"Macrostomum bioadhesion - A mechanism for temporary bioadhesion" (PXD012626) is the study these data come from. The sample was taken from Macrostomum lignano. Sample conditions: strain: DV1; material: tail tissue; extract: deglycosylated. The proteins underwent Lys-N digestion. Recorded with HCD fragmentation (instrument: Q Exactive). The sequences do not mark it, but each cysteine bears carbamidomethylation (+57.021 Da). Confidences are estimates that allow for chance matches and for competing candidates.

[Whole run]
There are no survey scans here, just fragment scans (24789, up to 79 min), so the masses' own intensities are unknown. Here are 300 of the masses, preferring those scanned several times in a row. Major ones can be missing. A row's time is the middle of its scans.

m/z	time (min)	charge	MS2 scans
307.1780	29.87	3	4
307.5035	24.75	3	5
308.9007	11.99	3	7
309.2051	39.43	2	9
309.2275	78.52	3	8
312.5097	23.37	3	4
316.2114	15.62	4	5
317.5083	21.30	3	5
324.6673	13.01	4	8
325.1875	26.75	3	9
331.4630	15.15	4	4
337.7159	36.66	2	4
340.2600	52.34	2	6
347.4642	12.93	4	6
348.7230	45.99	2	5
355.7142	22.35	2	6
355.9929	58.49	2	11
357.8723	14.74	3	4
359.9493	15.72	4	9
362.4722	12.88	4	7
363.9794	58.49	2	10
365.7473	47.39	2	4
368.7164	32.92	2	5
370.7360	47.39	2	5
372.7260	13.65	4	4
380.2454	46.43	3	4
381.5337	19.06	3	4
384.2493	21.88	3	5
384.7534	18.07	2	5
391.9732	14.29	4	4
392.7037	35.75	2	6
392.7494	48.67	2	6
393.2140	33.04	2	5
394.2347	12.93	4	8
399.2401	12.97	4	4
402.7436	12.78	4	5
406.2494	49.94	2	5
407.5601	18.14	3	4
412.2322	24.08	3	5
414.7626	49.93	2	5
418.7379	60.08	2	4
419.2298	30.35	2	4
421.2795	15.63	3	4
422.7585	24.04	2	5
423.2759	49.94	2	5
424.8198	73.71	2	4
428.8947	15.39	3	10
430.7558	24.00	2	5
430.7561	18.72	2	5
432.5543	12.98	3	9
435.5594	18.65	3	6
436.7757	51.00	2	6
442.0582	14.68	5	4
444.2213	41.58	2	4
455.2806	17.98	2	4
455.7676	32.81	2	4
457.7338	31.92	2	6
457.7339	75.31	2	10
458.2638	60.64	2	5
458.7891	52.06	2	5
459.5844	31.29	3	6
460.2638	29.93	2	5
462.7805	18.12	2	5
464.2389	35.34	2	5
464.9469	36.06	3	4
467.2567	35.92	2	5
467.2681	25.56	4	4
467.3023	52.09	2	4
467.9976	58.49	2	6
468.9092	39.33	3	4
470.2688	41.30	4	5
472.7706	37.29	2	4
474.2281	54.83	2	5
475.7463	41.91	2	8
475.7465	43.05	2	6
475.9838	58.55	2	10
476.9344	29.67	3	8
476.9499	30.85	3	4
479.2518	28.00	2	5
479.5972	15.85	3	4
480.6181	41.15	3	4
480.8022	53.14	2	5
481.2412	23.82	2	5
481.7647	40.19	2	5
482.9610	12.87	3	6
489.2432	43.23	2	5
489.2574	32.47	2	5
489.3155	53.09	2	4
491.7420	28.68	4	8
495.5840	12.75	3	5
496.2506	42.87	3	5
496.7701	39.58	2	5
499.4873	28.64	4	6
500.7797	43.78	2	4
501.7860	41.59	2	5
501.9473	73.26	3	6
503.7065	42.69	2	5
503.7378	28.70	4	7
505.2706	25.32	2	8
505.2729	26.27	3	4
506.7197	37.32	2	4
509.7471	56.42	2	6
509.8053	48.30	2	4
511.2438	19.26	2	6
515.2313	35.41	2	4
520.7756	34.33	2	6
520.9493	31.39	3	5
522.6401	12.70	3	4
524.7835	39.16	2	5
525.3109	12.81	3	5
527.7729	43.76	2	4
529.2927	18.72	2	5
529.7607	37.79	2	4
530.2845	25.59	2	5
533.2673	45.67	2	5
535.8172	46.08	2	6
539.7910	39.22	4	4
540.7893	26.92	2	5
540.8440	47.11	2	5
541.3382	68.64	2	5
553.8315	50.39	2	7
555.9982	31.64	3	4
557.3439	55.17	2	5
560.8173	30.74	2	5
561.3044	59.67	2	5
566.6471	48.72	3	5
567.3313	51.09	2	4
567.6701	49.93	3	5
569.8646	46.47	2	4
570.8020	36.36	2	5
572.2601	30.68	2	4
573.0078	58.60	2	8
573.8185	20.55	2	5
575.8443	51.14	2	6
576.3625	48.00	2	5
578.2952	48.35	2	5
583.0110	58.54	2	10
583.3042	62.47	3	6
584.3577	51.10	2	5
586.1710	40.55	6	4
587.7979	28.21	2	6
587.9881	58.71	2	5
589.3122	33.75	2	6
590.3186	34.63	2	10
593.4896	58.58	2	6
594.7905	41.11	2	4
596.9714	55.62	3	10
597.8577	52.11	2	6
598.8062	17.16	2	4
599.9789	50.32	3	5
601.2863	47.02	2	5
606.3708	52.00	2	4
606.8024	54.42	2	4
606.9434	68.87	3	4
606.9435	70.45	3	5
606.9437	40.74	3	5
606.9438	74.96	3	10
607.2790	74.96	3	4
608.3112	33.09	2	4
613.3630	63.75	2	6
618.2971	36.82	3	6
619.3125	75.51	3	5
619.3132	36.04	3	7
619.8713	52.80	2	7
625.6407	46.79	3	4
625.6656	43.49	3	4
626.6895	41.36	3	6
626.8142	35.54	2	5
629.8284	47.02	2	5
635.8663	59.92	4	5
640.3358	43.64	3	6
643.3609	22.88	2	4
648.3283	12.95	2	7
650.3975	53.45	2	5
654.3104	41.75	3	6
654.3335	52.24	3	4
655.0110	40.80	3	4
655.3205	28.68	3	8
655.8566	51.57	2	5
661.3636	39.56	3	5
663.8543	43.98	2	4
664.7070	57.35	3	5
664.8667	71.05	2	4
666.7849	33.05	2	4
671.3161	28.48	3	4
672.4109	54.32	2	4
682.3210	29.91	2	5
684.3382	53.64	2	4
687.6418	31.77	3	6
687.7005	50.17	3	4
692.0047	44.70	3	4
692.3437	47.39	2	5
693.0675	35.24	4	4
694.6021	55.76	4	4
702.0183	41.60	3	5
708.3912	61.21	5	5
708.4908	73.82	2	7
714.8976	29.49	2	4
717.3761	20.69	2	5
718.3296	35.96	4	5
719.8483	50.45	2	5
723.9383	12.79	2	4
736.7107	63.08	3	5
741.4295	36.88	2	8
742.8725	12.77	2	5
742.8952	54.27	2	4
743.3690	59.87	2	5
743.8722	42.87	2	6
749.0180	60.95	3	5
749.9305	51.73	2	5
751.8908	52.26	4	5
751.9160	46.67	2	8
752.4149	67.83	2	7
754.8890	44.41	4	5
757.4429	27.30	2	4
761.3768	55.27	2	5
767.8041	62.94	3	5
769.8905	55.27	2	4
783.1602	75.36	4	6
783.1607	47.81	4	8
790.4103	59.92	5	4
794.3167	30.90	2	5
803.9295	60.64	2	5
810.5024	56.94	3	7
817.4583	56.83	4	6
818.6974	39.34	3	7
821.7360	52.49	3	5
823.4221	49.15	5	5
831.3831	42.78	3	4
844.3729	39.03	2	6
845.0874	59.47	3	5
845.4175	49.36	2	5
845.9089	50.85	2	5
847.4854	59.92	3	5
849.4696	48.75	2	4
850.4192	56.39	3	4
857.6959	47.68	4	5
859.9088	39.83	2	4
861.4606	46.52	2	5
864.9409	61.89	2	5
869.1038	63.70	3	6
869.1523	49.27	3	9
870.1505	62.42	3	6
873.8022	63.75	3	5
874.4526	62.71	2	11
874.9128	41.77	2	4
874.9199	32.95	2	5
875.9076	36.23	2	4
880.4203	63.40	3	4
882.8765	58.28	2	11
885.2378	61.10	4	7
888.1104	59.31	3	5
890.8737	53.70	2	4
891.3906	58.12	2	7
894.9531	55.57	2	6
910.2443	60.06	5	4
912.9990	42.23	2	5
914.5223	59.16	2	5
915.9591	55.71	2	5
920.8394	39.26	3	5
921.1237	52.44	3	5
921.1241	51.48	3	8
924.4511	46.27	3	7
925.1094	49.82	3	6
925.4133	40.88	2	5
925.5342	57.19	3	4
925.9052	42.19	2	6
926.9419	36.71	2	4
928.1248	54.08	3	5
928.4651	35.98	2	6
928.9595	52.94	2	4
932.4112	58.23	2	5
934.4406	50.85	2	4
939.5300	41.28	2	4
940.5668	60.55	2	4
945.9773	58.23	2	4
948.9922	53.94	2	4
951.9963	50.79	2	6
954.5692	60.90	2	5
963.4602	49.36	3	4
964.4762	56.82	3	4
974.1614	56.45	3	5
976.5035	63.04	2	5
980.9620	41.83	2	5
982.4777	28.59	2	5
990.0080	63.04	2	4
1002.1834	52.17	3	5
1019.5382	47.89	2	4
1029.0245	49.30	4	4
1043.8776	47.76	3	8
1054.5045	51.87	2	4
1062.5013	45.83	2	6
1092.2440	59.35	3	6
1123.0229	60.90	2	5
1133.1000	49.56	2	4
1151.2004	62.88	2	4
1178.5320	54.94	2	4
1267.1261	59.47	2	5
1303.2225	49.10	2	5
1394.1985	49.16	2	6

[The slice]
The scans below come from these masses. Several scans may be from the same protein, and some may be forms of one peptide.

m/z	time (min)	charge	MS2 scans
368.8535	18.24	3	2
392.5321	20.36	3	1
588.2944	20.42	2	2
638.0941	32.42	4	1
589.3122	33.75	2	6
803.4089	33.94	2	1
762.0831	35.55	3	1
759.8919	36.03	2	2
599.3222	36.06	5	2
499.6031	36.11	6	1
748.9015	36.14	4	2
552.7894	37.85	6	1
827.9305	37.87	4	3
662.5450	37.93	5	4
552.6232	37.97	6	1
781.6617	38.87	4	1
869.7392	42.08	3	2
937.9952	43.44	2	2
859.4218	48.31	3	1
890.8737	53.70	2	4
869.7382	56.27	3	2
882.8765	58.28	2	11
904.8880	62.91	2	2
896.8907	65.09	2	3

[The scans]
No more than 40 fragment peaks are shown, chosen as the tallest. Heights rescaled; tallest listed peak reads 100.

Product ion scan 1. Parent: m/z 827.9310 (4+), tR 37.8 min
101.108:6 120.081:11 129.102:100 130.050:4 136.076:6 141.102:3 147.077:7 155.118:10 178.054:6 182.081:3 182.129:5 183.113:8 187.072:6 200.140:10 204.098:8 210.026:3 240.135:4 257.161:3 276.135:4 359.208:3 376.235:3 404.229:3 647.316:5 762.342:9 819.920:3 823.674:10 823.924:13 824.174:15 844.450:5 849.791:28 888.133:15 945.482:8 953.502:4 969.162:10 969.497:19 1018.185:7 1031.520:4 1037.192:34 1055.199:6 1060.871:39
Putative peptide: KAGFAGDDAPRAVFPSIVGRPRHQGVMVGMGQ
Assignment confidence: strong
Alternatives: none found
Explained peaks: y1 (147.077), y2 (204.098), y18++ (953.502), y24+++ (849.791), y25+++ (888.133), y27+++ (945.482), y28+++ (969.162), y29+++ (1018.185), y30+++ (1037.192), y31+++ (1060.871), b2 (200.140), b3 (257.161), b4 (404.229), b7 (647.316), b8 (762.342), b24+++ (844.450), y1-NH3 (130.050), y2-NH3 (187.072), b2-H2O (182.129), b2-NH3 (183.113), b3-NH3 (240.135), b3-H2O++ (120.081), a1 (101.108), a4 (376.235), precursor-NH3++++ (823.674), AGF internal (276.135), precursor-NH3++++ isotope (823.924), precursor-NH3++++ 2nd isotope (824.174), y28+++ isotope (969.497)

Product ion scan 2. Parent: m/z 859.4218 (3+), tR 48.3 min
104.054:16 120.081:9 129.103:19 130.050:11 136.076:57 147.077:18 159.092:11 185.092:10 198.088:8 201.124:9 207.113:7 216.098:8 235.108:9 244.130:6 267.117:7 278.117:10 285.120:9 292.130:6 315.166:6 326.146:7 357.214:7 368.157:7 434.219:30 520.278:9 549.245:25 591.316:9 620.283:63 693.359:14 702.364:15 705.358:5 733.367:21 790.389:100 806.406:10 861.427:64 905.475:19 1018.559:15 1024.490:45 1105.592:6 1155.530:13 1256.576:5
Putative peptide: KDLYANTVLSGGTTMYAGIADRMQ
Assignment confidence: very strong
Alternatives: none found
Explained peaks: y1 (147.077), y2 (278.117), y3 (434.219), y4 (549.245), y5 (620.283), y6 (733.367), y7 (790.389), y8 (861.427), y9 (1024.490), y10 (1155.530), y11 (1256.576), b2 (244.130), b3 (357.214), b4 (520.278), b5 (591.316), b6 (705.358), b7 (806.406), b8 (905.475), b9 (1018.559), b10 (1105.592), y1-NH3 (130.050), b14-H2O++ (702.364), NT-H2O internal (198.088), TV internal (201.124), YA-CO internal (207.113), NT internal (216.098), YA internal (235.108), YAG internal (292.130), NTV internal (315.166), imm(M) (104.054), imm(Y) (136.076)

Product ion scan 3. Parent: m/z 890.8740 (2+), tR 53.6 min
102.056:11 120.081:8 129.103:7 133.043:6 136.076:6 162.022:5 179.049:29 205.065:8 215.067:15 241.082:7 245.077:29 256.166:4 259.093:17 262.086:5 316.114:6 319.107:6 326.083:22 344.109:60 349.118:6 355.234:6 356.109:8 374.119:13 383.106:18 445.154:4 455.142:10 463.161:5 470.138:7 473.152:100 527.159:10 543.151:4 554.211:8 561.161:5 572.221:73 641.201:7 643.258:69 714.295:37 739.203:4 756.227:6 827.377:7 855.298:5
Putative peptide: (ac)-GDEEVAALVVDNGSGM(ox)C
Assignment confidence: very strong
Alternatives: none found
Explained peaks: y1 (179.049), y2 (326.083), y3 (383.106), y4 (470.138), y5 (527.159), y6 (641.201), y7 (756.227), y8 (855.298), b2 (215.067), b3 (344.109), b4 (473.152), b5 (572.221), b6 (643.258), b7 (714.295), b8 (827.377), y2-CH4SO (262.086), y3-CH4SO (319.107), y5-CH4SO (463.161), y7-NH3 (739.203), b4-H2O (455.142), b5-H2O (554.211), a3 (316.114), a4 (445.154), GM(ox) internal (205.065), EE-H2O internal (241.082), DE internal (245.077), AAL internal (256.166), EE internal (259.093), GSGM(ox) internal (349.118), VAAL internal (355.234), DEE-H2O internal (356.109), DEE internal (374.119), imm(E) (102.056), imm(C(cam)) (133.043)

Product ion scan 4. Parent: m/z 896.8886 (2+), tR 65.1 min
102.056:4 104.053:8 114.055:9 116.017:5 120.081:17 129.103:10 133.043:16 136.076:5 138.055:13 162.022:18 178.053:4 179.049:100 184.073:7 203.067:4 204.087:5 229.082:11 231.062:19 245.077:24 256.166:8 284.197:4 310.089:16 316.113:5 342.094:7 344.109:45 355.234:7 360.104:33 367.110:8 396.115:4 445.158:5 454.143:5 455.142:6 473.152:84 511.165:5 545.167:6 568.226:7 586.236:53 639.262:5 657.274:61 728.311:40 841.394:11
Putative peptide: (ac)-ADDEIAALVIDNGSGMC
Assignment confidence: very strong
Alternatives: none found
Explained peaks: y1 (179.049), y2 (310.089), y3 (367.110), y4 (454.143), y5 (511.165), b1 (114.055), b2 (229.082), b3 (344.109), b4 (473.152), b5 (586.236), b6 (657.274), b7 (728.311), b8 (841.394), b4-H2O (455.142), b5-H2O (568.226), b6-H2O (639.262), a3 (316.113), a4 (445.158), DD-CO internal (203.067), DD internal (231.062), DE internal (245.077), IAA internal (256.166), ALV internal (284.197), DDE-H2O internal (342.094), AALV internal (355.234), DDE internal (360.104), imm(E) (102.056), imm(M) (104.053), imm(C(cam)) (133.043)

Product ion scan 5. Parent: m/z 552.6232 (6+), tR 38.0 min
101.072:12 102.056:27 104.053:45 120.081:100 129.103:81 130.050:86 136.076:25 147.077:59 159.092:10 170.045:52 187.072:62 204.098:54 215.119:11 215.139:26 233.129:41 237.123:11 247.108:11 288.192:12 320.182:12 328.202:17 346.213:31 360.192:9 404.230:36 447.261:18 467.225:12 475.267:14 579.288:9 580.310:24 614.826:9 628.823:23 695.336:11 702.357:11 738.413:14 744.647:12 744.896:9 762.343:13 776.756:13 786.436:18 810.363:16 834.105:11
Putative peptide: KAGFAGDDAPRAVFPSIVGRPRHQGVMVGMGQ via the M+2 peak
Assignment confidence: strong
Alternatives: none found
Explained peaks: y1 (147.077), y2 (204.098), b4 (404.230), b5 (475.267), b8 (762.343), b12++ (579.288), b13++ (628.823), b14++ (702.357), y1-NH3 (130.050), y2-NH3 (187.072), imm(Q) (101.072), imm(M) (104.053), imm(F) (120.081)

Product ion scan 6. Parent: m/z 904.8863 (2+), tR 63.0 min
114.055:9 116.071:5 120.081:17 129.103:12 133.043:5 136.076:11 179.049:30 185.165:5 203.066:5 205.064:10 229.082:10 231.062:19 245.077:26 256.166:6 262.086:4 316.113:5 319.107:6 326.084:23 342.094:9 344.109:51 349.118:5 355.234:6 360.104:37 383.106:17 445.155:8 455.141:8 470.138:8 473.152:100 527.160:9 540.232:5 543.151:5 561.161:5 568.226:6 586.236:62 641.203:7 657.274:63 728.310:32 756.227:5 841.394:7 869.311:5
Relative to scan 4, the neutral mass is about 16.00 Da heavier. Recurring here: that scan's b2, b3, b4, b5, b6, b7, b8 and y1. Shifted by that mass: scan 4's y2 to 326.084, y3 to 383.106, y4 to 470.138, y5 to 527.160.
Putative peptide: (ac)-ADDEIAALVIDNGSGM(ox)C
Assignment confidence: very strong
Alternatives: none found
Explained peaks: y1 (179.049), y2 (326.084), y3 (383.106), y4 (470.138), y5 (527.160), y6 (641.203), y7 (756.227), y8 (869.311), b1 (114.055), b2 (229.082), b3 (344.109), b4 (473.152), b5 (586.236), b6 (657.274), b7 (728.310), b8 (841.394), y2-CH4SO (262.086), y3-CH4SO (319.107), b4-H2O (455.141), b5-H2O (568.226), a3 (316.113), a4 (445.155), DD-CO internal (203.066), GM(ox) internal (205.064), DD internal (231.062), DE internal (245.077), IAA internal (256.166), DDE-H2O internal (342.094), GSGM(ox) internal (349.118), AALV internal (355.234), DDE internal (360.104), imm(C(cam)) (133.043)

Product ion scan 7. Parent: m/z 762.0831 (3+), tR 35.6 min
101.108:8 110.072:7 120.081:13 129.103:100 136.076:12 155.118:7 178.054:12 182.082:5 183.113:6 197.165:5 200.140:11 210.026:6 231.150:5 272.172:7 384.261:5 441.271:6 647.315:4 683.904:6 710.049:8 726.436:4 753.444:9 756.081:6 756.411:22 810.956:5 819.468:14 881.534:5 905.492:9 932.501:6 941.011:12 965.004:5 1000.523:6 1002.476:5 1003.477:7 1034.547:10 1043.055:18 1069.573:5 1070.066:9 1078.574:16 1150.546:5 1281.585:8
Against scan 1, the neutral mass is about 1024.47 Da lighter. Recurring here: that scan's b2 and b7. Moved by the same mass, divided by the ion's charge: that scan's y18++ to 441.271 (y8++ here).
Putative peptide: KAGFAGDDAPRAVFPSIVGRPR
Assignment confidence: strong
Alternatives: none found
Explained peaks: y2 (272.172), y8 (881.534), y8++ (441.271), y13++ (726.436), y15++ (819.468), y17++ (905.492), y18++ (941.011), y20++ (1043.055), y21++ (1078.574), b2 (200.140), b7 (647.315), y14-NH3++ (753.444), y15-NH3++ (810.956), y18-NH3++ (932.501), y20-NH3++ (1034.547), y21-H2O++ (1069.573), y21-NH3++ (1070.066), b2-NH3 (183.113), a1 (101.108), precursor-H2O+++ (756.081), precursor-NH3+++ (756.411), imm(F) (120.081)

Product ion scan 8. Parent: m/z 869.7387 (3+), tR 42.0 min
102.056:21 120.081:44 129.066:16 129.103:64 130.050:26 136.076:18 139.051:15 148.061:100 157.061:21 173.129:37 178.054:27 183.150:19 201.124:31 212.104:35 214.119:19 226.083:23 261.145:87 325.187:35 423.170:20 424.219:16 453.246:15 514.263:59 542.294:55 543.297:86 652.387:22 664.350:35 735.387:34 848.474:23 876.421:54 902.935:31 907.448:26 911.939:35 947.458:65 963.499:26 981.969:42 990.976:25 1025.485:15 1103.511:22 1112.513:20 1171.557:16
Putative peptide: KLCYVALDFEQEMQTAASSSSLE
Assignment confidence: strong
Alternatives: none found
Explained peaks: y1 (148.061), y2 (261.145), b5 (664.350), b6 (735.387), b7 (848.474), b8 (963.499), y1-H2O (130.050), CYV internal (423.170), imm(E) (102.056), imm(F) (120.081), imm(Y) (136.076)

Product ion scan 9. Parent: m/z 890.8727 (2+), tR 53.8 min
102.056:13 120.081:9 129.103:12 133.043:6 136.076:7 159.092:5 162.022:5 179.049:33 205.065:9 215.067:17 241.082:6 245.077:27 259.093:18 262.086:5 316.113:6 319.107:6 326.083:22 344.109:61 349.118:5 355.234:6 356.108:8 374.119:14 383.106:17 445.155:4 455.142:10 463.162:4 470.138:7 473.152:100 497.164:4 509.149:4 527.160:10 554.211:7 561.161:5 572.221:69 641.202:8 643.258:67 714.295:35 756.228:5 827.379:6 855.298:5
The same precursor as scan 3 and at about the same time. Recurring here: scan 3's y1, y2, y3, y4, y5, y6, y7 and y8.
Putative peptide: (ac)-GDEEVAALVVDNGSGM(ox)C
Assignment confidence: very strong
Alternatives: none found
Explained peaks: y1 (179.049), y2 (326.083), y3 (383.106), y4 (470.138), y5 (527.160), y6 (641.202), y7 (756.228), y8 (855.298), b2 (215.067), b3 (344.109), b4 (473.152), b5 (572.221), b6 (643.258), b7 (714.295), b8 (827.379), y2-CH4SO (262.086), y3-CH4SO (319.107), y5-CH4SO (463.162), y5-H2O (509.149), b4-H2O (455.142), b5-H2O (554.211), a3 (316.113), a4 (445.155), GM(ox) internal (205.065), EE-H2O internal (241.082), DE internal (245.077), EE internal (259.093), GSGM(ox) internal (349.118), VAAL internal (355.234), DEE-H2O internal (356.108), DEE internal (374.119), imm(E) (102.056), imm(C(cam)) (133.043)

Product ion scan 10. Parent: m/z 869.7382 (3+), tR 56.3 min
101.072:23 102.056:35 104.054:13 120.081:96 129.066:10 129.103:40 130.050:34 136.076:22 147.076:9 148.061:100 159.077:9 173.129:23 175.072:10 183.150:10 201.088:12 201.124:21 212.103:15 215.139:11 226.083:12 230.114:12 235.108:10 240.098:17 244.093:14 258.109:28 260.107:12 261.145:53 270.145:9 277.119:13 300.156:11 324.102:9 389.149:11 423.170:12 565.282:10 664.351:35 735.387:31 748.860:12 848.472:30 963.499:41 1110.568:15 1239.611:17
The same precursor as scan 8, but 14 min later. Recurring here: that scan's b5, b6, b7, b8, y1 and y2.
Putative peptide: KLCYVALDFEQEMQTAASSSSLE
Assignment confidence: strong
Alternatives: none found
Explained peaks: y1 (148.061), y2 (261.145), b4 (565.282), b5 (664.351), b6 (735.387), b7 (848.472), b8 (963.499), b9 (1110.568), b10 (1239.611), b12++ (748.860), y1-H2O (130.050), SS-CO internal (147.076), AS internal (159.077), SL-CO internal (173.129), SS internal (175.072), SL internal (201.124), QT-H2O internal (212.103), QT internal (230.114), EQ-H2O internal (240.098), EQ internal (258.109), MQ internal (260.107), FE internal (277.119), ALD internal (300.156), CY internal (324.102), QEM internal (389.149), CYV internal (423.170), imm(Q) (101.072), imm(E) (102.056), imm(M) (104.054), imm(F) (120.081), imm(Y) (136.076)

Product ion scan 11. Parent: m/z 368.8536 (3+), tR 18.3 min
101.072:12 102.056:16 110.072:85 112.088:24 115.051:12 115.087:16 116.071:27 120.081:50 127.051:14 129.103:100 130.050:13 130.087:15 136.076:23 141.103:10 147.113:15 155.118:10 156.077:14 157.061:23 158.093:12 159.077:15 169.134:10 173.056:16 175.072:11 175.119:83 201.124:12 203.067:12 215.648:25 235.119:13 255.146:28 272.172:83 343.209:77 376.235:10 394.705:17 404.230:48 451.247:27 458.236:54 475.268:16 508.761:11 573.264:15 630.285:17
Putative peptide: KAGFAGDDAPR
Assignment confidence: very strong
Alternatives: none found
Explained peaks: y1 (175.119), y2 (272.172), y3 (343.209), y4 (458.236), y5 (573.264), y6 (630.285), b4 (404.230), b5 (475.268), y1-NH3 (158.093), y2-NH3 (255.146), a4 (376.235), GD internal (173.056), imm(R-NH3) (112.088), imm(F) (120.081)

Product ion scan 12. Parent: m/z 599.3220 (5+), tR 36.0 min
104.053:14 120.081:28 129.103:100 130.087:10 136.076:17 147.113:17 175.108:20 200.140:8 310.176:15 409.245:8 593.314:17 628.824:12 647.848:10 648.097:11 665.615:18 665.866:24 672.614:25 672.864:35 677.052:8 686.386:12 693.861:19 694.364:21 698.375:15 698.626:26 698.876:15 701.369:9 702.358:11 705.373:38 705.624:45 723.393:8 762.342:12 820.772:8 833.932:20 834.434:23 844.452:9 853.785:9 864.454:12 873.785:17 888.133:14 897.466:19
Against scan 1, the neutral mass is about 316.12 Da lighter. The peaks in common include that scan's b2, b8 and b24+++.
Putative peptide: KAGFAGDDAPRAVFPSIVGRPRHQGVMVG
Assignment confidence: weak
Alternatives: none found
Explained peaks: y2 (175.108), b2 (200.140), b8 (762.342), b13++ (628.824), b14++ (702.358), b24+++ (844.452), imm(M) (104.053), imm(F) (120.081)

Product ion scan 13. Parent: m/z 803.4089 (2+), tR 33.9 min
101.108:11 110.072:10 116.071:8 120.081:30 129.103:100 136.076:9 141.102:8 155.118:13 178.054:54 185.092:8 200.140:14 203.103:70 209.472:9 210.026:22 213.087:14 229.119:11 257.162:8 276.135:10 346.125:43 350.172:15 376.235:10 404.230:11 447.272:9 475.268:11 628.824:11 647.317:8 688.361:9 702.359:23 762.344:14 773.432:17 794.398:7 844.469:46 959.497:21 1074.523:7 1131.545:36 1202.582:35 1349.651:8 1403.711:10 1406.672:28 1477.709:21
Against scan 11, the neutral mass is about 501.26 Da heavier. The peaks in common include scan 11's b4 and b5. Shifted by that mass: scan 11's y2 to 773.432 (y7 here), y3 to 844.469 (y8 here), y4 to 959.497 (y9 here), y5 to 1074.523 (y10 here), y6 to 1131.545 (y11 here).
Putative peptide: KAGFAGDDAPRAVFPS
Assignment confidence: very strong
Alternatives: none found
Explained peaks: y2 (203.103), y3 (350.172), y7 (773.432), y8 (844.469), y9 (959.497), y10 (1074.523), y11 (1131.545), y12 (1202.582), y13 (1349.651), y14 (1406.672), y15 (1477.709), b2 (200.140), b3 (257.162), b4 (404.230), b5 (475.268), b7 (647.317), b8 (762.344), b13++ (628.824), b14 (1403.711), b14++ (702.359), y2-H2O (185.092), a1 (101.108), a4 (376.235), a5 (447.272), precursor-H2O++ (794.398), AGF internal (276.135), imm(F) (120.081)

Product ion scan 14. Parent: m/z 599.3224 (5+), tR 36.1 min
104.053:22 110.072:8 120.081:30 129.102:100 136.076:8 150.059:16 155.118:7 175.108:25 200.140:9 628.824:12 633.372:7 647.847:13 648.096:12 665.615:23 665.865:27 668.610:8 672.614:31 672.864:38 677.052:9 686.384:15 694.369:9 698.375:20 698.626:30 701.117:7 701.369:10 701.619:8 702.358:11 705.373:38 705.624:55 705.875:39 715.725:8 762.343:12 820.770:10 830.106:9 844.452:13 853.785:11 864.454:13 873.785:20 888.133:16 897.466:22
Compared with scan 1, this peptide measures about 316.12 Da lighter. Recurring here: that scan's b2, b8 and b24+++.
Putative peptide: KAGFAGDDAPRAVFPSIVGRPRHQGVMVG
Assignment confidence: weak
Alternatives: none found
Explained peaks: y2 (175.108), b2 (200.140), b8 (762.343), b13++ (628.824), b14++ (702.358), b24+++ (844.452), imm(M) (104.053), imm(H) (110.072), imm(F) (120.081)

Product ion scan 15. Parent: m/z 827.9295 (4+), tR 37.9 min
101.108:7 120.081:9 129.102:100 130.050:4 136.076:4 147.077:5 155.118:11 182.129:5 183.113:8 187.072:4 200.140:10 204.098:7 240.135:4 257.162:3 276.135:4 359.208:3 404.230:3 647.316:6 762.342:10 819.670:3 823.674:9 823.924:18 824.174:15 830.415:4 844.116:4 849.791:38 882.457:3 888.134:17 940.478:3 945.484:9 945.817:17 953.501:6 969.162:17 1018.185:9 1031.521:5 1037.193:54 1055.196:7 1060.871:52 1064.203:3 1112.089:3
The same precursor as scan 1 and at about the same time. Shared peaks include that scan's y18++, y24+++, y25+++, y27+++, y28+++, y29+++, y30+++ and y31+++.
Putative peptide: KAGFAGDDAPRAVFPSIVGRPRHQGVMVGMGQ
Assignment confidence: strong
Alternatives: none found
Explained peaks: y1 (147.077), y2 (204.098), y18++ (953.501), y21++ (1112.089), y24+++ (849.791), y25+++ (888.134), y27+++ (945.484), y28+++ (969.162), y29+++ (1018.185), y30+++ (1037.193), y31+++ (1060.871), b2 (200.140), b3 (257.162), b4 (404.230), b7 (647.316), b8 (762.342), y1-NH3 (130.050), y2-NH3 (187.072), b2-H2O (182.129), b2-NH3 (183.113), b3-NH3 (240.135), a1 (101.108), precursor-NH3++++ (823.674), AGF internal (276.135), imm(F) (120.081), precursor-NH3++++ isotope (823.924), precursor-NH3++++ 2nd isotope (824.174), y27+++ isotope (945.817)

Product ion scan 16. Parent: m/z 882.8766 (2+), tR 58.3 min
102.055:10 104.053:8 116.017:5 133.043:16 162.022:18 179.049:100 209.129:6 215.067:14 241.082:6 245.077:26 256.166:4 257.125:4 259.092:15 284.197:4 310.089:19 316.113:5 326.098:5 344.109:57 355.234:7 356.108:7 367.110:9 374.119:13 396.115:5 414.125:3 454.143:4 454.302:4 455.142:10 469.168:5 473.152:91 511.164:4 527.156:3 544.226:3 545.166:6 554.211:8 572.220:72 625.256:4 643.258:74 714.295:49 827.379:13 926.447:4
Relative to scan 9, the neutral mass is about 15.99 Da lighter. The peaks in common include scan 9's b2, b3, b4, b5, b6, b7, b8 and y1. Shifted by that mass: scan 9's y2 to 310.089, y3 to 367.110, y4 to 454.143, y5 to 511.164.
Putative peptide: (ac)-GDEEVAALVVDNGSGMC
Assignment confidence: very strong
Alternatives: none found
Explained peaks: y1 (179.049), y2 (310.089), y3 (367.110), y4 (454.143), y5 (511.164), b2 (215.067), b3 (344.109), b4 (473.152), b5 (572.220), b6 (643.258), b7 (714.295), b8 (827.379), b9 (926.447), b3-H2O (326.098), b4-H2O (455.142), b5-H2O (554.211), a3 (316.113), a5 (544.226), EE-H2O internal (241.082), DE internal (245.077), AAL internal (256.166), EE internal (259.092), ALV internal (284.197), VAAL internal (355.234), DEE-H2O internal (356.108), DEE internal (374.119), imm(E) (102.055), imm(M) (104.053), imm(C(cam)) (133.043)

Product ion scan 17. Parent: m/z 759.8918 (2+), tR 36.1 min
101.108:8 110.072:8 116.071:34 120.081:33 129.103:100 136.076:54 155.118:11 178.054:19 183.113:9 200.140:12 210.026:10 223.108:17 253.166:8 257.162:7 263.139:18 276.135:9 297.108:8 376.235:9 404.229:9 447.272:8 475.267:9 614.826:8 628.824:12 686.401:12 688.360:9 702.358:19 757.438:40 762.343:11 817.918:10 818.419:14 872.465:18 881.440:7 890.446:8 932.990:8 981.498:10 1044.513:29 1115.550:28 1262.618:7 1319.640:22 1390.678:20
Compared with scan 13, the neutral mass is about 87.03 Da lighter. Shared peaks include scan 13's b2, b3, b4, b5, b8, b13++ and b14++. Moved by the same mass: that scan's y2 to 116.071 (y1 here), y3 to 263.139 (y2 here), y7 to 686.401 (y6 here), y8 to 757.438 (y7 here), y9 to 872.465 (y8 here).
Putative peptide: KAGFAGDDAPRAVFP
Assignment confidence: very strong
Alternatives: none found
Explained peaks: y1 (116.071), y2 (263.139), y6 (686.401), y7 (757.438), y8 (872.465), y10 (1044.513), y11 (1115.550), y12 (1262.618), y13 (1319.640), y14 (1390.678), b2 (200.140), b3 (257.162), b4 (404.229), b5 (475.267), b8 (762.343), b13++ (628.824), b14++ (702.358), b2-NH3 (183.113), a1 (101.108), a4 (376.235), a5 (447.272), AGF internal (276.135), imm(F) (120.081)

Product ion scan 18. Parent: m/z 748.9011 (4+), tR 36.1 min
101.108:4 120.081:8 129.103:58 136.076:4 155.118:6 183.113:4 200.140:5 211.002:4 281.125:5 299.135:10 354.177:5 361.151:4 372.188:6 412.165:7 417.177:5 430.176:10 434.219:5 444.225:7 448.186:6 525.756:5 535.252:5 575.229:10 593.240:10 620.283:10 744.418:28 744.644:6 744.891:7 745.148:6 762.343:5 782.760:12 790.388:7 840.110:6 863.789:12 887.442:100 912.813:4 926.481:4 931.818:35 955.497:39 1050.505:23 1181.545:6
Relative to scan 15, the neutral mass is about 316.11 Da lighter. The peaks in common include that scan's b2 and b8. Shifted by that mass, divided by the ion's charge: scan 15's y24+++ to 744.418 (y21+++ here), y25+++ to 782.760 (y22+++ here), y27+++ to 840.110 (y24+++ here), y28+++ to 863.789 (y25+++ here), y29+++ to 912.813 (y26+++ here).
Putative peptide: KAGFAGDDAPRAVFPSIVGRPRHQGVMVG
Assignment confidence: strong
Alternatives: none found
Explained peaks: y21+++ (744.418), y22+++ (782.760), y24+++ (840.110), y25+++ (863.789), y26+++ (912.813), y27+++ (931.818), y28+++ (955.497), b2 (200.140), b8 (762.343), b2-NH3 (183.113), b11-NH3++ (535.252), a1 (101.108), precursor-NH3++++ (744.644), imm(F) (120.081), precursor-NH3++++ isotope (744.891), precursor-NH3++++ 2nd isotope (745.148)

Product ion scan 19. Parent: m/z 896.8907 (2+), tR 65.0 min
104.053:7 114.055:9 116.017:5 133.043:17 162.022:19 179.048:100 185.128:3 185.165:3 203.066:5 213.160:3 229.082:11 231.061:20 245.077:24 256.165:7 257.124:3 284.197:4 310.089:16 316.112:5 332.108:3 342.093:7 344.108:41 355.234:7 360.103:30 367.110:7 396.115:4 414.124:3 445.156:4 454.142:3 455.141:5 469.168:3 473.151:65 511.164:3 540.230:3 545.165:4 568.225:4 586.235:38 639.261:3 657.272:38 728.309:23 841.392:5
Same precursor as scan 4 and at about the same time. Recurring here: that scan's b6, b7, b8, y1, y2, y3, y4 and y5.
Putative peptide: (ac)-ADDEIAALVIDNGSGMC
Assignment confidence: very strong
Alternatives: none found
Explained peaks: y1 (179.048), y2 (310.089), y3 (367.110), y4 (454.142), y5 (511.164), b1 (114.055), b2 (229.082), b3 (344.108), b4 (473.151), b5 (586.235), b6 (657.272), b7 (728.309), b8 (841.392), b4-H2O (455.141), b5-H2O (568.225), b6-H2O (639.261), a3 (316.112), a4 (445.156), IA internal (185.128), LV-CO internal (185.165), DD-CO internal (203.066), LV internal (213.160), DD internal (231.061), DE internal (245.077), IAA internal (256.165), ALV internal (284.197), DDE-H2O internal (342.093), AALV internal (355.234), DDE internal (360.103), imm(M) (104.053), imm(C(cam)) (133.043)

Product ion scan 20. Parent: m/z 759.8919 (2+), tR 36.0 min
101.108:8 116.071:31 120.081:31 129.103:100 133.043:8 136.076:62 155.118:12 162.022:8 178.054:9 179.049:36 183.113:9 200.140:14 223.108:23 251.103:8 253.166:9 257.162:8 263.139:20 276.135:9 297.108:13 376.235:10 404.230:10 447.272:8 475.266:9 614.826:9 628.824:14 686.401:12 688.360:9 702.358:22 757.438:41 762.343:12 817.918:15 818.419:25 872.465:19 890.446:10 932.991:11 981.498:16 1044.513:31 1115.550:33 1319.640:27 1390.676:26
Same precursor as scan 17 and at about the same time. Shared peaks include scan 17's y2, y6, y7, y8, y10, y11, y13 and y14.
Putative peptide: KAGFAGDDAPRAVFP
Assignment confidence: very strong
Alternatives: none found
Explained peaks: y1 (116.071), y2 (263.139), y6 (686.401), y7 (757.438), y8 (872.465), y10 (1044.513), y11 (1115.550), y13 (1319.640), y14 (1390.676), b2 (200.140), b3 (257.162), b4 (404.230), b5 (475.266), b8 (762.343), b13++ (628.824), b14++ (702.358), b2-NH3 (183.113), a1 (101.108), a4 (376.235), a5 (447.272), AGF internal (276.135), imm(F) (120.081)

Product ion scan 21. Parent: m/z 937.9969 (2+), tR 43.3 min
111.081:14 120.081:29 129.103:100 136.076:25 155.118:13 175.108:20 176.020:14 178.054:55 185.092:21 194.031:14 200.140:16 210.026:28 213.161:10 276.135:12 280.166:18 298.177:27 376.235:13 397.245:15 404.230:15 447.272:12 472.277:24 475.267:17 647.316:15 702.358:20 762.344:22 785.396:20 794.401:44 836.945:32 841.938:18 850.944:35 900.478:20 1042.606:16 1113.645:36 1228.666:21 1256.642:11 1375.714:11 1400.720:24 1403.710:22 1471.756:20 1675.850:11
Relative to scan 13, this peptide measures about 269.18 Da heavier. Recurring here: scan 13's b2, b4, b5, b7, b8, b14 and b14++. Moved by the same mass: scan 13's y2 to 472.277 (y5 here), y7 to 1042.606 (y10 here), y8 to 1113.645 (y11 here), y9 to 1228.666 (y12 here), y11 to 1400.720 (y14 here).
Putative peptide: KAGFAGDDAPRAVFPSIVG
Assignment confidence: very strong
Alternatives: none found
Explained peaks: y2 (175.108), y5 (472.277), y10 (1042.606), y11 (1113.645), y12 (1228.666), y14 (1400.720), y15 (1471.756), y17 (1675.850), b2 (200.140), b4 (404.230), b5 (475.267), b7 (647.316), b8 (762.344), b13 (1256.642), b14 (1403.710), b14++ (702.358), b16++ (794.401), b17++ (850.944), b18++ (900.478), b16-H2O++ (785.396), b17-H2O++ (841.938), a4 (376.235), a5 (447.272), a14 (1375.714), PS internal (185.092), IV internal (213.161), AGF internal (276.135), PSI-H2O internal (280.166), PSI internal (298.177), PSIV internal (397.245), imm(F) (120.081)

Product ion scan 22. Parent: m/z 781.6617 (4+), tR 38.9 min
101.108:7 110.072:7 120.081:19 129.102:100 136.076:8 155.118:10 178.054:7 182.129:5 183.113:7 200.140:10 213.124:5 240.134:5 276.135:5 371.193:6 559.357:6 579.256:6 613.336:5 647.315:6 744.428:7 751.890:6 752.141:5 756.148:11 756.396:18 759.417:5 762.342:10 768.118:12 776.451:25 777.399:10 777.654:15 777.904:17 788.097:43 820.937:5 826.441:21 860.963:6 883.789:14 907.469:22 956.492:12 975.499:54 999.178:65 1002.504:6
Against scan 18, this peptide measures about 131.04 Da heavier. Recurring here: scan 18's b2 and b8. Moved by the same mass, divided by the ion's charge: scan 18's y21+++ to 788.097 (y22+++ here), y22+++ to 826.441 (y23+++ here), y24+++ to 883.789 (y25+++ here), y25+++ to 907.469 (y26+++ here), y26+++ to 956.492 (y27+++ here).
Putative peptide: KAGFAGDDAPRAVFPSIVGRPRHQGVMVGM
Assignment confidence: strong
Alternatives: none found
Explained peaks: y10+++ (371.193), y16++ (860.963), y22+++ (788.097), y23+++ (826.441), y25+++ (883.789), y26+++ (907.469), y27+++ (956.492), y28+++ (975.499), y29+++ (999.178), b2 (200.140), b7 (647.315), b8 (762.342), b2-H2O (182.129), b2-NH3 (183.113), b3-NH3 (240.134), a1 (101.108), precursor-NH3++++ (777.399), AGF internal (276.135), imm(H) (110.072), imm(F) (120.081), precursor-NH3++++ isotope (777.654), precursor-NH3++++ 2nd isotope (777.904)

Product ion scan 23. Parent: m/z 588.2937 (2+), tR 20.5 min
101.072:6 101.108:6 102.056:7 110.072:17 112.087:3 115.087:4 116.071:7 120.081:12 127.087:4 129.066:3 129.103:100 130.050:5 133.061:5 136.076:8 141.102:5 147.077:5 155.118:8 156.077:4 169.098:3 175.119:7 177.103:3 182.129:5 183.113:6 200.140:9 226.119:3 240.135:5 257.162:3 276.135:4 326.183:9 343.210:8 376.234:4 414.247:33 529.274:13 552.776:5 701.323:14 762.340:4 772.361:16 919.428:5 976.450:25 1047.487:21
Relative to scan 11, this peptide measures about 71.03 Da heavier. Shifted by that mass: that scan's y2 to 343.210 (y3 here), y3 to 414.247 (y4 here), y4 to 529.274 (y5 here), y6 to 701.323 (y7 here).
Putative peptide: KAGFAGDDAPRA
Assignment confidence: very strong
Alternatives: none found
Explained peaks: y3 (343.210), y4 (414.247), y5 (529.274), y7 (701.323), y8 (772.361), y9 (919.428), y10 (976.450), y11 (1047.487), b2 (200.140), b3 (257.162), b8 (762.340), y3-NH3 (326.183), b2-H2O (182.129), b2-NH3 (183.113), b3-NH3 (240.135), a1 (101.108), AG-CO internal (101.072), AG internal (129.066), AP-CO internal (141.102), AP internal (169.098), AGF internal (276.135), imm(R-NH3) (112.087), imm(F) (120.081)

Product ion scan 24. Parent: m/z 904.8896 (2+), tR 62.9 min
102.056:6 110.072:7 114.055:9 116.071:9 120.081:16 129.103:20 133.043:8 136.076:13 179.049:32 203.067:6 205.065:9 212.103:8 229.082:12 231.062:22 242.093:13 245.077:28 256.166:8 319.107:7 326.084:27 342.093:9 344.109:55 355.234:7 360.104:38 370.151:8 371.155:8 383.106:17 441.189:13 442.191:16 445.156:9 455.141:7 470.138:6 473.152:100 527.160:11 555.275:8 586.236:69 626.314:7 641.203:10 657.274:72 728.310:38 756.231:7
Same precursor as scan 6 and at about the same time. The peaks in common include that scan's b7, y1, y2, y3, y4, y5, y6 and y7.
Putative peptide: (ac)-ADDEIAALVIDNGSGM(ox)C
Assignment confidence: very strong
Alternatives: none found
Explained peaks: y1 (179.049), y2 (326.084), y3 (383.106), y4 (470.138), y5 (527.160), y6 (641.203), y7 (756.231), b1 (114.055), b2 (229.082), b3 (344.109), b4 (473.152), b5 (586.236), b6 (657.274), b7 (728.310), y3-CH4SO (319.107), b4-H2O (455.141), a4 (445.156), DD-CO internal (203.067), GM(ox) internal (205.065), DD internal (231.062), DE internal (245.077), IAA internal (256.166), DDE-H2O internal (342.093), AALV internal (355.234), DDE internal (360.104), imm(E) (102.056), imm(C(cam)) (133.043)

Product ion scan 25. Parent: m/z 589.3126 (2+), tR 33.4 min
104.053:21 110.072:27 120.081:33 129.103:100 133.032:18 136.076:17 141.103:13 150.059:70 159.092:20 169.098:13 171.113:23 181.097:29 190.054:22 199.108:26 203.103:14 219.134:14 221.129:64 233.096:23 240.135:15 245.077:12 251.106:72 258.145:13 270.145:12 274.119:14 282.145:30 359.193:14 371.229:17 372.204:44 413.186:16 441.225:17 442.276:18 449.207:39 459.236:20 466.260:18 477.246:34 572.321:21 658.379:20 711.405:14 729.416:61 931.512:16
Putative peptide: KEISSLAPTTM
Assignment confidence: very strong
Alternatives: none found
Explained peaks: y1 (150.059), y2 (251.106), y4 (449.207), b2 (258.145), b3 (371.229), b6 (658.379), b7 (729.416), y2-H2O (233.096), b2-H2O (240.135), b7-H2O (711.405), APT internal (270.145), SSLA internal (359.193), imm(M) (104.053)

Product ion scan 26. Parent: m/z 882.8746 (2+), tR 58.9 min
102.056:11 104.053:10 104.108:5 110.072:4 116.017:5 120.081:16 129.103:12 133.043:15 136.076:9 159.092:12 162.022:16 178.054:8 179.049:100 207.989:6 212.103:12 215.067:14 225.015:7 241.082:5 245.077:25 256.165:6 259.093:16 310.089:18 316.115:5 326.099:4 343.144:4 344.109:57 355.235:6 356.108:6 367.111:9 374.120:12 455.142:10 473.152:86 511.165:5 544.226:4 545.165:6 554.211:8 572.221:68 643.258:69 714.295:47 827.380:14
The same precursor as scan 16. Shared peaks include that scan's b5, b6, b7, b8, y1, y2, y3 and y5.
Putative peptide: (ac)-GDEEVAALVVDNGSGMC
Assignment confidence: very strong
Alternatives: none found
Explained peaks: y1 (179.049), y2 (310.089), y3 (367.111), y5 (511.165), b2 (215.067), b3 (344.109), b4 (473.152), b5 (572.221), b6 (643.258), b7 (714.295), b8 (827.380), b3-H2O (326.099), b4-H2O (455.142), b5-H2O (554.211), a3 (316.115), a5 (544.226), EE-H2O internal (241.082), DE internal (245.077), AAL internal (256.165), EE internal (259.093), VAAL internal (355.235), DEE-H2O internal (356.108), DEE internal (374.120), imm(E) (102.056), imm(M) (104.053), imm(C(cam)) (133.043)

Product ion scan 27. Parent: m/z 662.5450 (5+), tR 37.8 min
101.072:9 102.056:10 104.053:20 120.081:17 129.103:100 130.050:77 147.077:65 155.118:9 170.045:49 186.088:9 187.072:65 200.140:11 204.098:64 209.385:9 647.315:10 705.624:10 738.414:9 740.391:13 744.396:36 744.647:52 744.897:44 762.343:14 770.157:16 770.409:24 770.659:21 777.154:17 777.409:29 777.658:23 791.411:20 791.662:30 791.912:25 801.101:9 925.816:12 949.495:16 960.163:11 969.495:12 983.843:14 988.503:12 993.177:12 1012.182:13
Same neutral mass as scan 15, at another charge and at about the same time. The peaks in common include scan 15's b2, b7, b8, y1 and y2.
Putative peptide: KAGFAGDDAPRAVFPSIVGRPRHQGVMVGMGQ
Assignment confidence: weak
Alternatives: none found
Explained peaks: y1 (147.077), y2 (204.098), b2 (200.140), b7 (647.315), b8 (762.343), y1-NH3 (130.050), y2-H2O (186.088), y2-NH3 (187.072), imm(Q) (101.072), imm(M) (104.053), imm(F) (120.081)

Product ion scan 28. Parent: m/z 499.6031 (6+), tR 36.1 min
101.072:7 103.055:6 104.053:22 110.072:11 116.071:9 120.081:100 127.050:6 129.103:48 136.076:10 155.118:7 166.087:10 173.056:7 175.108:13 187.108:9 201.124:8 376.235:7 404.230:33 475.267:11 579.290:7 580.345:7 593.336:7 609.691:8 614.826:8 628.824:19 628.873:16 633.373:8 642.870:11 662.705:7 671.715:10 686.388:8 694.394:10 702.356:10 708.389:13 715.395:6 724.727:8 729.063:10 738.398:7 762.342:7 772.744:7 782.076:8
Relative to scan 21, this peptide measures about 1117.60 Da heavier. The peaks in common include scan 21's b4, b5, b8, b14++ and y2.
Putative peptide: KAGFAGDDAPRAVFPSIVGRPRHQGVMVG
Assignment confidence: strong
Alternatives: none found
Explained peaks: y2 (175.108), b4 (404.230), b5 (475.267), b8 (762.342), b12++ (579.290), b13++ (628.824), b14++ (702.356), y14-NH3++ (738.398), a4 (376.235), GD internal (173.056), SI internal (201.124), imm(Q) (101.072), imm(M) (104.053), imm(H) (110.072), imm(F) (120.081)

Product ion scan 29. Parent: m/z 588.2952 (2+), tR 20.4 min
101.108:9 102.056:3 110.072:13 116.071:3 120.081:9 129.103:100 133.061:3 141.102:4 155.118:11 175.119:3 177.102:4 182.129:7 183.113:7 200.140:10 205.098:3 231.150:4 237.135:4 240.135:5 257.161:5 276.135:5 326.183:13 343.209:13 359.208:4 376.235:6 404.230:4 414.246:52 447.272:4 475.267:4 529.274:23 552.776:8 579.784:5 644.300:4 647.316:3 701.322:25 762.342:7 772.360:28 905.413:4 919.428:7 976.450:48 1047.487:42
The same precursor as scan 23 and at about the same time. Shared peaks include that scan's y3, y4, y5, y7, y8, y9, y10 and y11.
Putative peptide: KAGFAGDDAPRA
Assignment confidence: very strong
Alternatives: none found
Explained peaks: y3 (343.209), y4 (414.246), y5 (529.274), y6 (644.300), y7 (701.322), y8 (772.360), y9 (919.428), y10 (976.450), y11 (1047.487), b2 (200.140), b3 (257.161), b4 (404.230), b5 (475.267), b7 (647.316), b8 (762.342), y3-NH3 (326.183), b2-H2O (182.129), b2-NH3 (183.113), b3-NH3 (240.135), a1 (101.108), a4 (376.235), a5 (447.272), precursor-NH3++ (579.784), GF-CO internal (177.102), GF internal (205.098), AGF internal (276.135), imm(F) (120.081)

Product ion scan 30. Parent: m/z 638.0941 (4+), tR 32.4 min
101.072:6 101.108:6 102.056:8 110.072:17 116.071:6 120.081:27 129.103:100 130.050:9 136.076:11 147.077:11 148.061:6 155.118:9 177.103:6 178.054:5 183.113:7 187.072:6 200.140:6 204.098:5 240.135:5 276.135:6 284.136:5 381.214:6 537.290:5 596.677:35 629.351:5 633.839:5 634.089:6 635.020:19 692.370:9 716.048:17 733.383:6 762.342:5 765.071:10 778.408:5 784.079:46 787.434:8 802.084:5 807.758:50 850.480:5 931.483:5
Compared with scan 18, this peptide measures about 443.23 Da lighter. Shared peaks include that scan's b2 and b8. Shifted by that mass, divided by the ion's charge: scan 18's y21+++ to 596.677 (y16+++ here), y22+++ to 635.020 (y17+++ here), y24+++ to 692.370 (y19+++ here), y25+++ to 716.048 (y20+++ here), y26+++ to 765.071 (y21+++ here).
Putative peptide: KAGFAGDDAPRAVFPSIVGRPRHQ
Assignment confidence: strong
Alternatives: none found
Explained peaks: y1 (147.077), y2 (284.136), y4 (537.290), y16+++ (596.677), y17+++ (635.020), y19+++ (692.370), y20+++ (716.048), y21+++ (765.071), y22+++ (784.079), y23+++ (807.758), b2 (200.140), b8 (762.342), y1-NH3 (130.050), y6-NH3 (733.383), y15-NH3++ (850.480), b2-NH3 (183.113), b3-NH3 (240.135), a1 (101.108), precursor-NH3++++ (633.839), DA internal (187.072), AGF internal (276.135), imm(Q) (101.072), imm(H) (110.072), imm(F) (120.081), precursor-NH3++++ isotope (634.089)

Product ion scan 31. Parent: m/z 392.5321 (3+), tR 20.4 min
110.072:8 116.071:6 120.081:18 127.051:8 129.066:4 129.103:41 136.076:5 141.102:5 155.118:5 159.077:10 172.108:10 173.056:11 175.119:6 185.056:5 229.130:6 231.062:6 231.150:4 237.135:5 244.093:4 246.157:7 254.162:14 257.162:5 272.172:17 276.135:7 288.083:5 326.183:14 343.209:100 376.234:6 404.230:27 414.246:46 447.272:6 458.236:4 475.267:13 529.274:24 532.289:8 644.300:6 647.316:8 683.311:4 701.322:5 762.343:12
Same neutral mass as scan 29, at another charge and at about the same time. Shared peaks include that scan's b5, b7, b8, y3, y4, y5, y6 and y7.
Putative peptide: KAGFAGDDAPRA
Assignment confidence: very strong
Alternatives: none found
Explained peaks: y2 (246.157), y3 (343.209), y3++ (172.108), y4 (414.246), y5 (529.274), y6 (644.300), y7 (701.322), b3 (257.162), b4 (404.230), b5 (475.267), b6 (532.289), b7 (647.316), b8 (762.343), y2-NH3 (229.130), y3-NH3 (326.183), y7-H2O (683.311), b5-NH3 (458.236), a4 (376.234), a5 (447.272), AG internal (129.066), GD internal (173.056), DD internal (231.062), AGD internal (244.093), PR internal (254.162), AGF internal (276.135), GDD internal (288.083), imm(F) (120.081)

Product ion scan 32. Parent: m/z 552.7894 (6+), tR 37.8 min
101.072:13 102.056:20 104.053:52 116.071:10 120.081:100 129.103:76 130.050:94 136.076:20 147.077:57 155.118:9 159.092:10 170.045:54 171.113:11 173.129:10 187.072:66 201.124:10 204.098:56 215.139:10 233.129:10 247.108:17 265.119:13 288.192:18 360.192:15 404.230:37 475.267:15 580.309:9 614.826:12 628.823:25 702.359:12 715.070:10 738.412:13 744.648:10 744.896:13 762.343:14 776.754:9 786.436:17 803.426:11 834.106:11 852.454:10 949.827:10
Putative peptide: KAGFAGDDAPRAVFPSIVGRPRHQGVMVGMGQ via the M+3 peak
Assignment confidence: weak
Alternatives: none found
Explained peaks: y1 (147.077), y2 (204.098), b4 (404.230), b5 (475.267), b8 (762.343), b13++ (628.823), b14++ (702.359), y1-NH3 (130.050), y2-NH3 (187.072), AV internal (171.113), SI-CO internal (173.129), SI internal (201.124), imm(Q) (101.072), imm(M) (104.053), imm(F) (120.081)

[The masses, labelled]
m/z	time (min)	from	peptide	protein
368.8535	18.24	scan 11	KAGFAGDDAPR	Actin (A0A267GD08)
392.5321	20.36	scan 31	KAGFAGDDAPRA	Actin (A0A267GD08)
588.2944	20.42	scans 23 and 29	KAGFAGDDAPRA	Actin (A0A267GD08)
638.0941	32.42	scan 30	KAGFAGDDAPRAVFPSIVGRPRHQ	Actin (A0A267GD08)
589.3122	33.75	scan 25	KEISSLAPTTM	a variant or close relative of Actin (A0A267GD08)
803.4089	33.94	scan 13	KAGFAGDDAPRAVFPS	Actin (A0A267GD08)
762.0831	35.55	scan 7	KAGFAGDDAPRAVFPSIVGRPR	Actin (A0A267GD08)
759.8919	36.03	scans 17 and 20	KAGFAGDDAPRAVFP	Actin (A0A267GD08)
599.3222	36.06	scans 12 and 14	KAGFAGDDAPRAVFPSIVGRPRHQGVMVG (uncertain)	Actin (A0A267GD08), if the peptide is right
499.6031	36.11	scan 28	KAGFAGDDAPRAVFPSIVGRPRHQGVMVG	Actin (A0A267GD08)
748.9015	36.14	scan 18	KAGFAGDDAPRAVFPSIVGRPRHQGVMVG	Actin (A0A267GD08)
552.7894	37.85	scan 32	KAGFAGDDAPRAVFPSIVGRPRHQGVMVGMGQ via the M+3 peak (uncertain)	Actin (A0A267GD08), if the peptide is right
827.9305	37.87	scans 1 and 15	KAGFAGDDAPRAVFPSIVGRPRHQGVMVGMGQ	Actin (A0A267GD08)
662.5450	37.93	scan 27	KAGFAGDDAPRAVFPSIVGRPRHQGVMVGMGQ (uncertain)	Actin (A0A267GD08), if the peptide is right
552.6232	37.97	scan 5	KAGFAGDDAPRAVFPSIVGRPRHQGVMVGMGQ via the M+2 peak	Actin (A0A267GD08)
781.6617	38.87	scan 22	KAGFAGDDAPRAVFPSIVGRPRHQGVMVGM	Actin (A0A267GD08)
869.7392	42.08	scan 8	KLCYVALDFEQEMQTAASSSSLE	a variant or close relative of Actin (A0A267GD08)
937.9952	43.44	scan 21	KAGFAGDDAPRAVFPSIVG	Actin (A0A267GD08)
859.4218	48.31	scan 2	KDLYANTVLSGGTTMYAGIADRMQ	a variant or close relative of Actin (A0A267GD08)
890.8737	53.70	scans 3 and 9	(ac)-GDEEVAALVVDNGSGM(ox)C	Actin (A0A267GD08)
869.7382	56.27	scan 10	KLCYVALDFEQEMQTAASSSSLE	a variant or close relative of Actin (A0A267GD08)
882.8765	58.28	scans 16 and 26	(ac)-GDEEVAALVVDNGSGMC	Actin (A0A267GD08)
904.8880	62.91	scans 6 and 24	(ac)-ADDEIAALVIDNGSGM(ox)C	a variant or close relative of Actin (A0A267GD08)
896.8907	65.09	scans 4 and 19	(ac)-ADDEIAALVIDNGSGMC	a variant or close relative of Actin (A0A267GD08)

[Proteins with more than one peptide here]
- Scans 1, 2, 3, 4, 5, 6, 7, 8, 9, 10, 11, 13, 15, 16, 17, 18, 19, 20, 21, 22, 23, 24, 25, 26, 28, 29, 30 and 31: 15 peptides of Actin (BOX15_Mlig032221g1, A0A267GD08) or of its close relatives. Scans 12, 14, 27 and 32 may belong here too.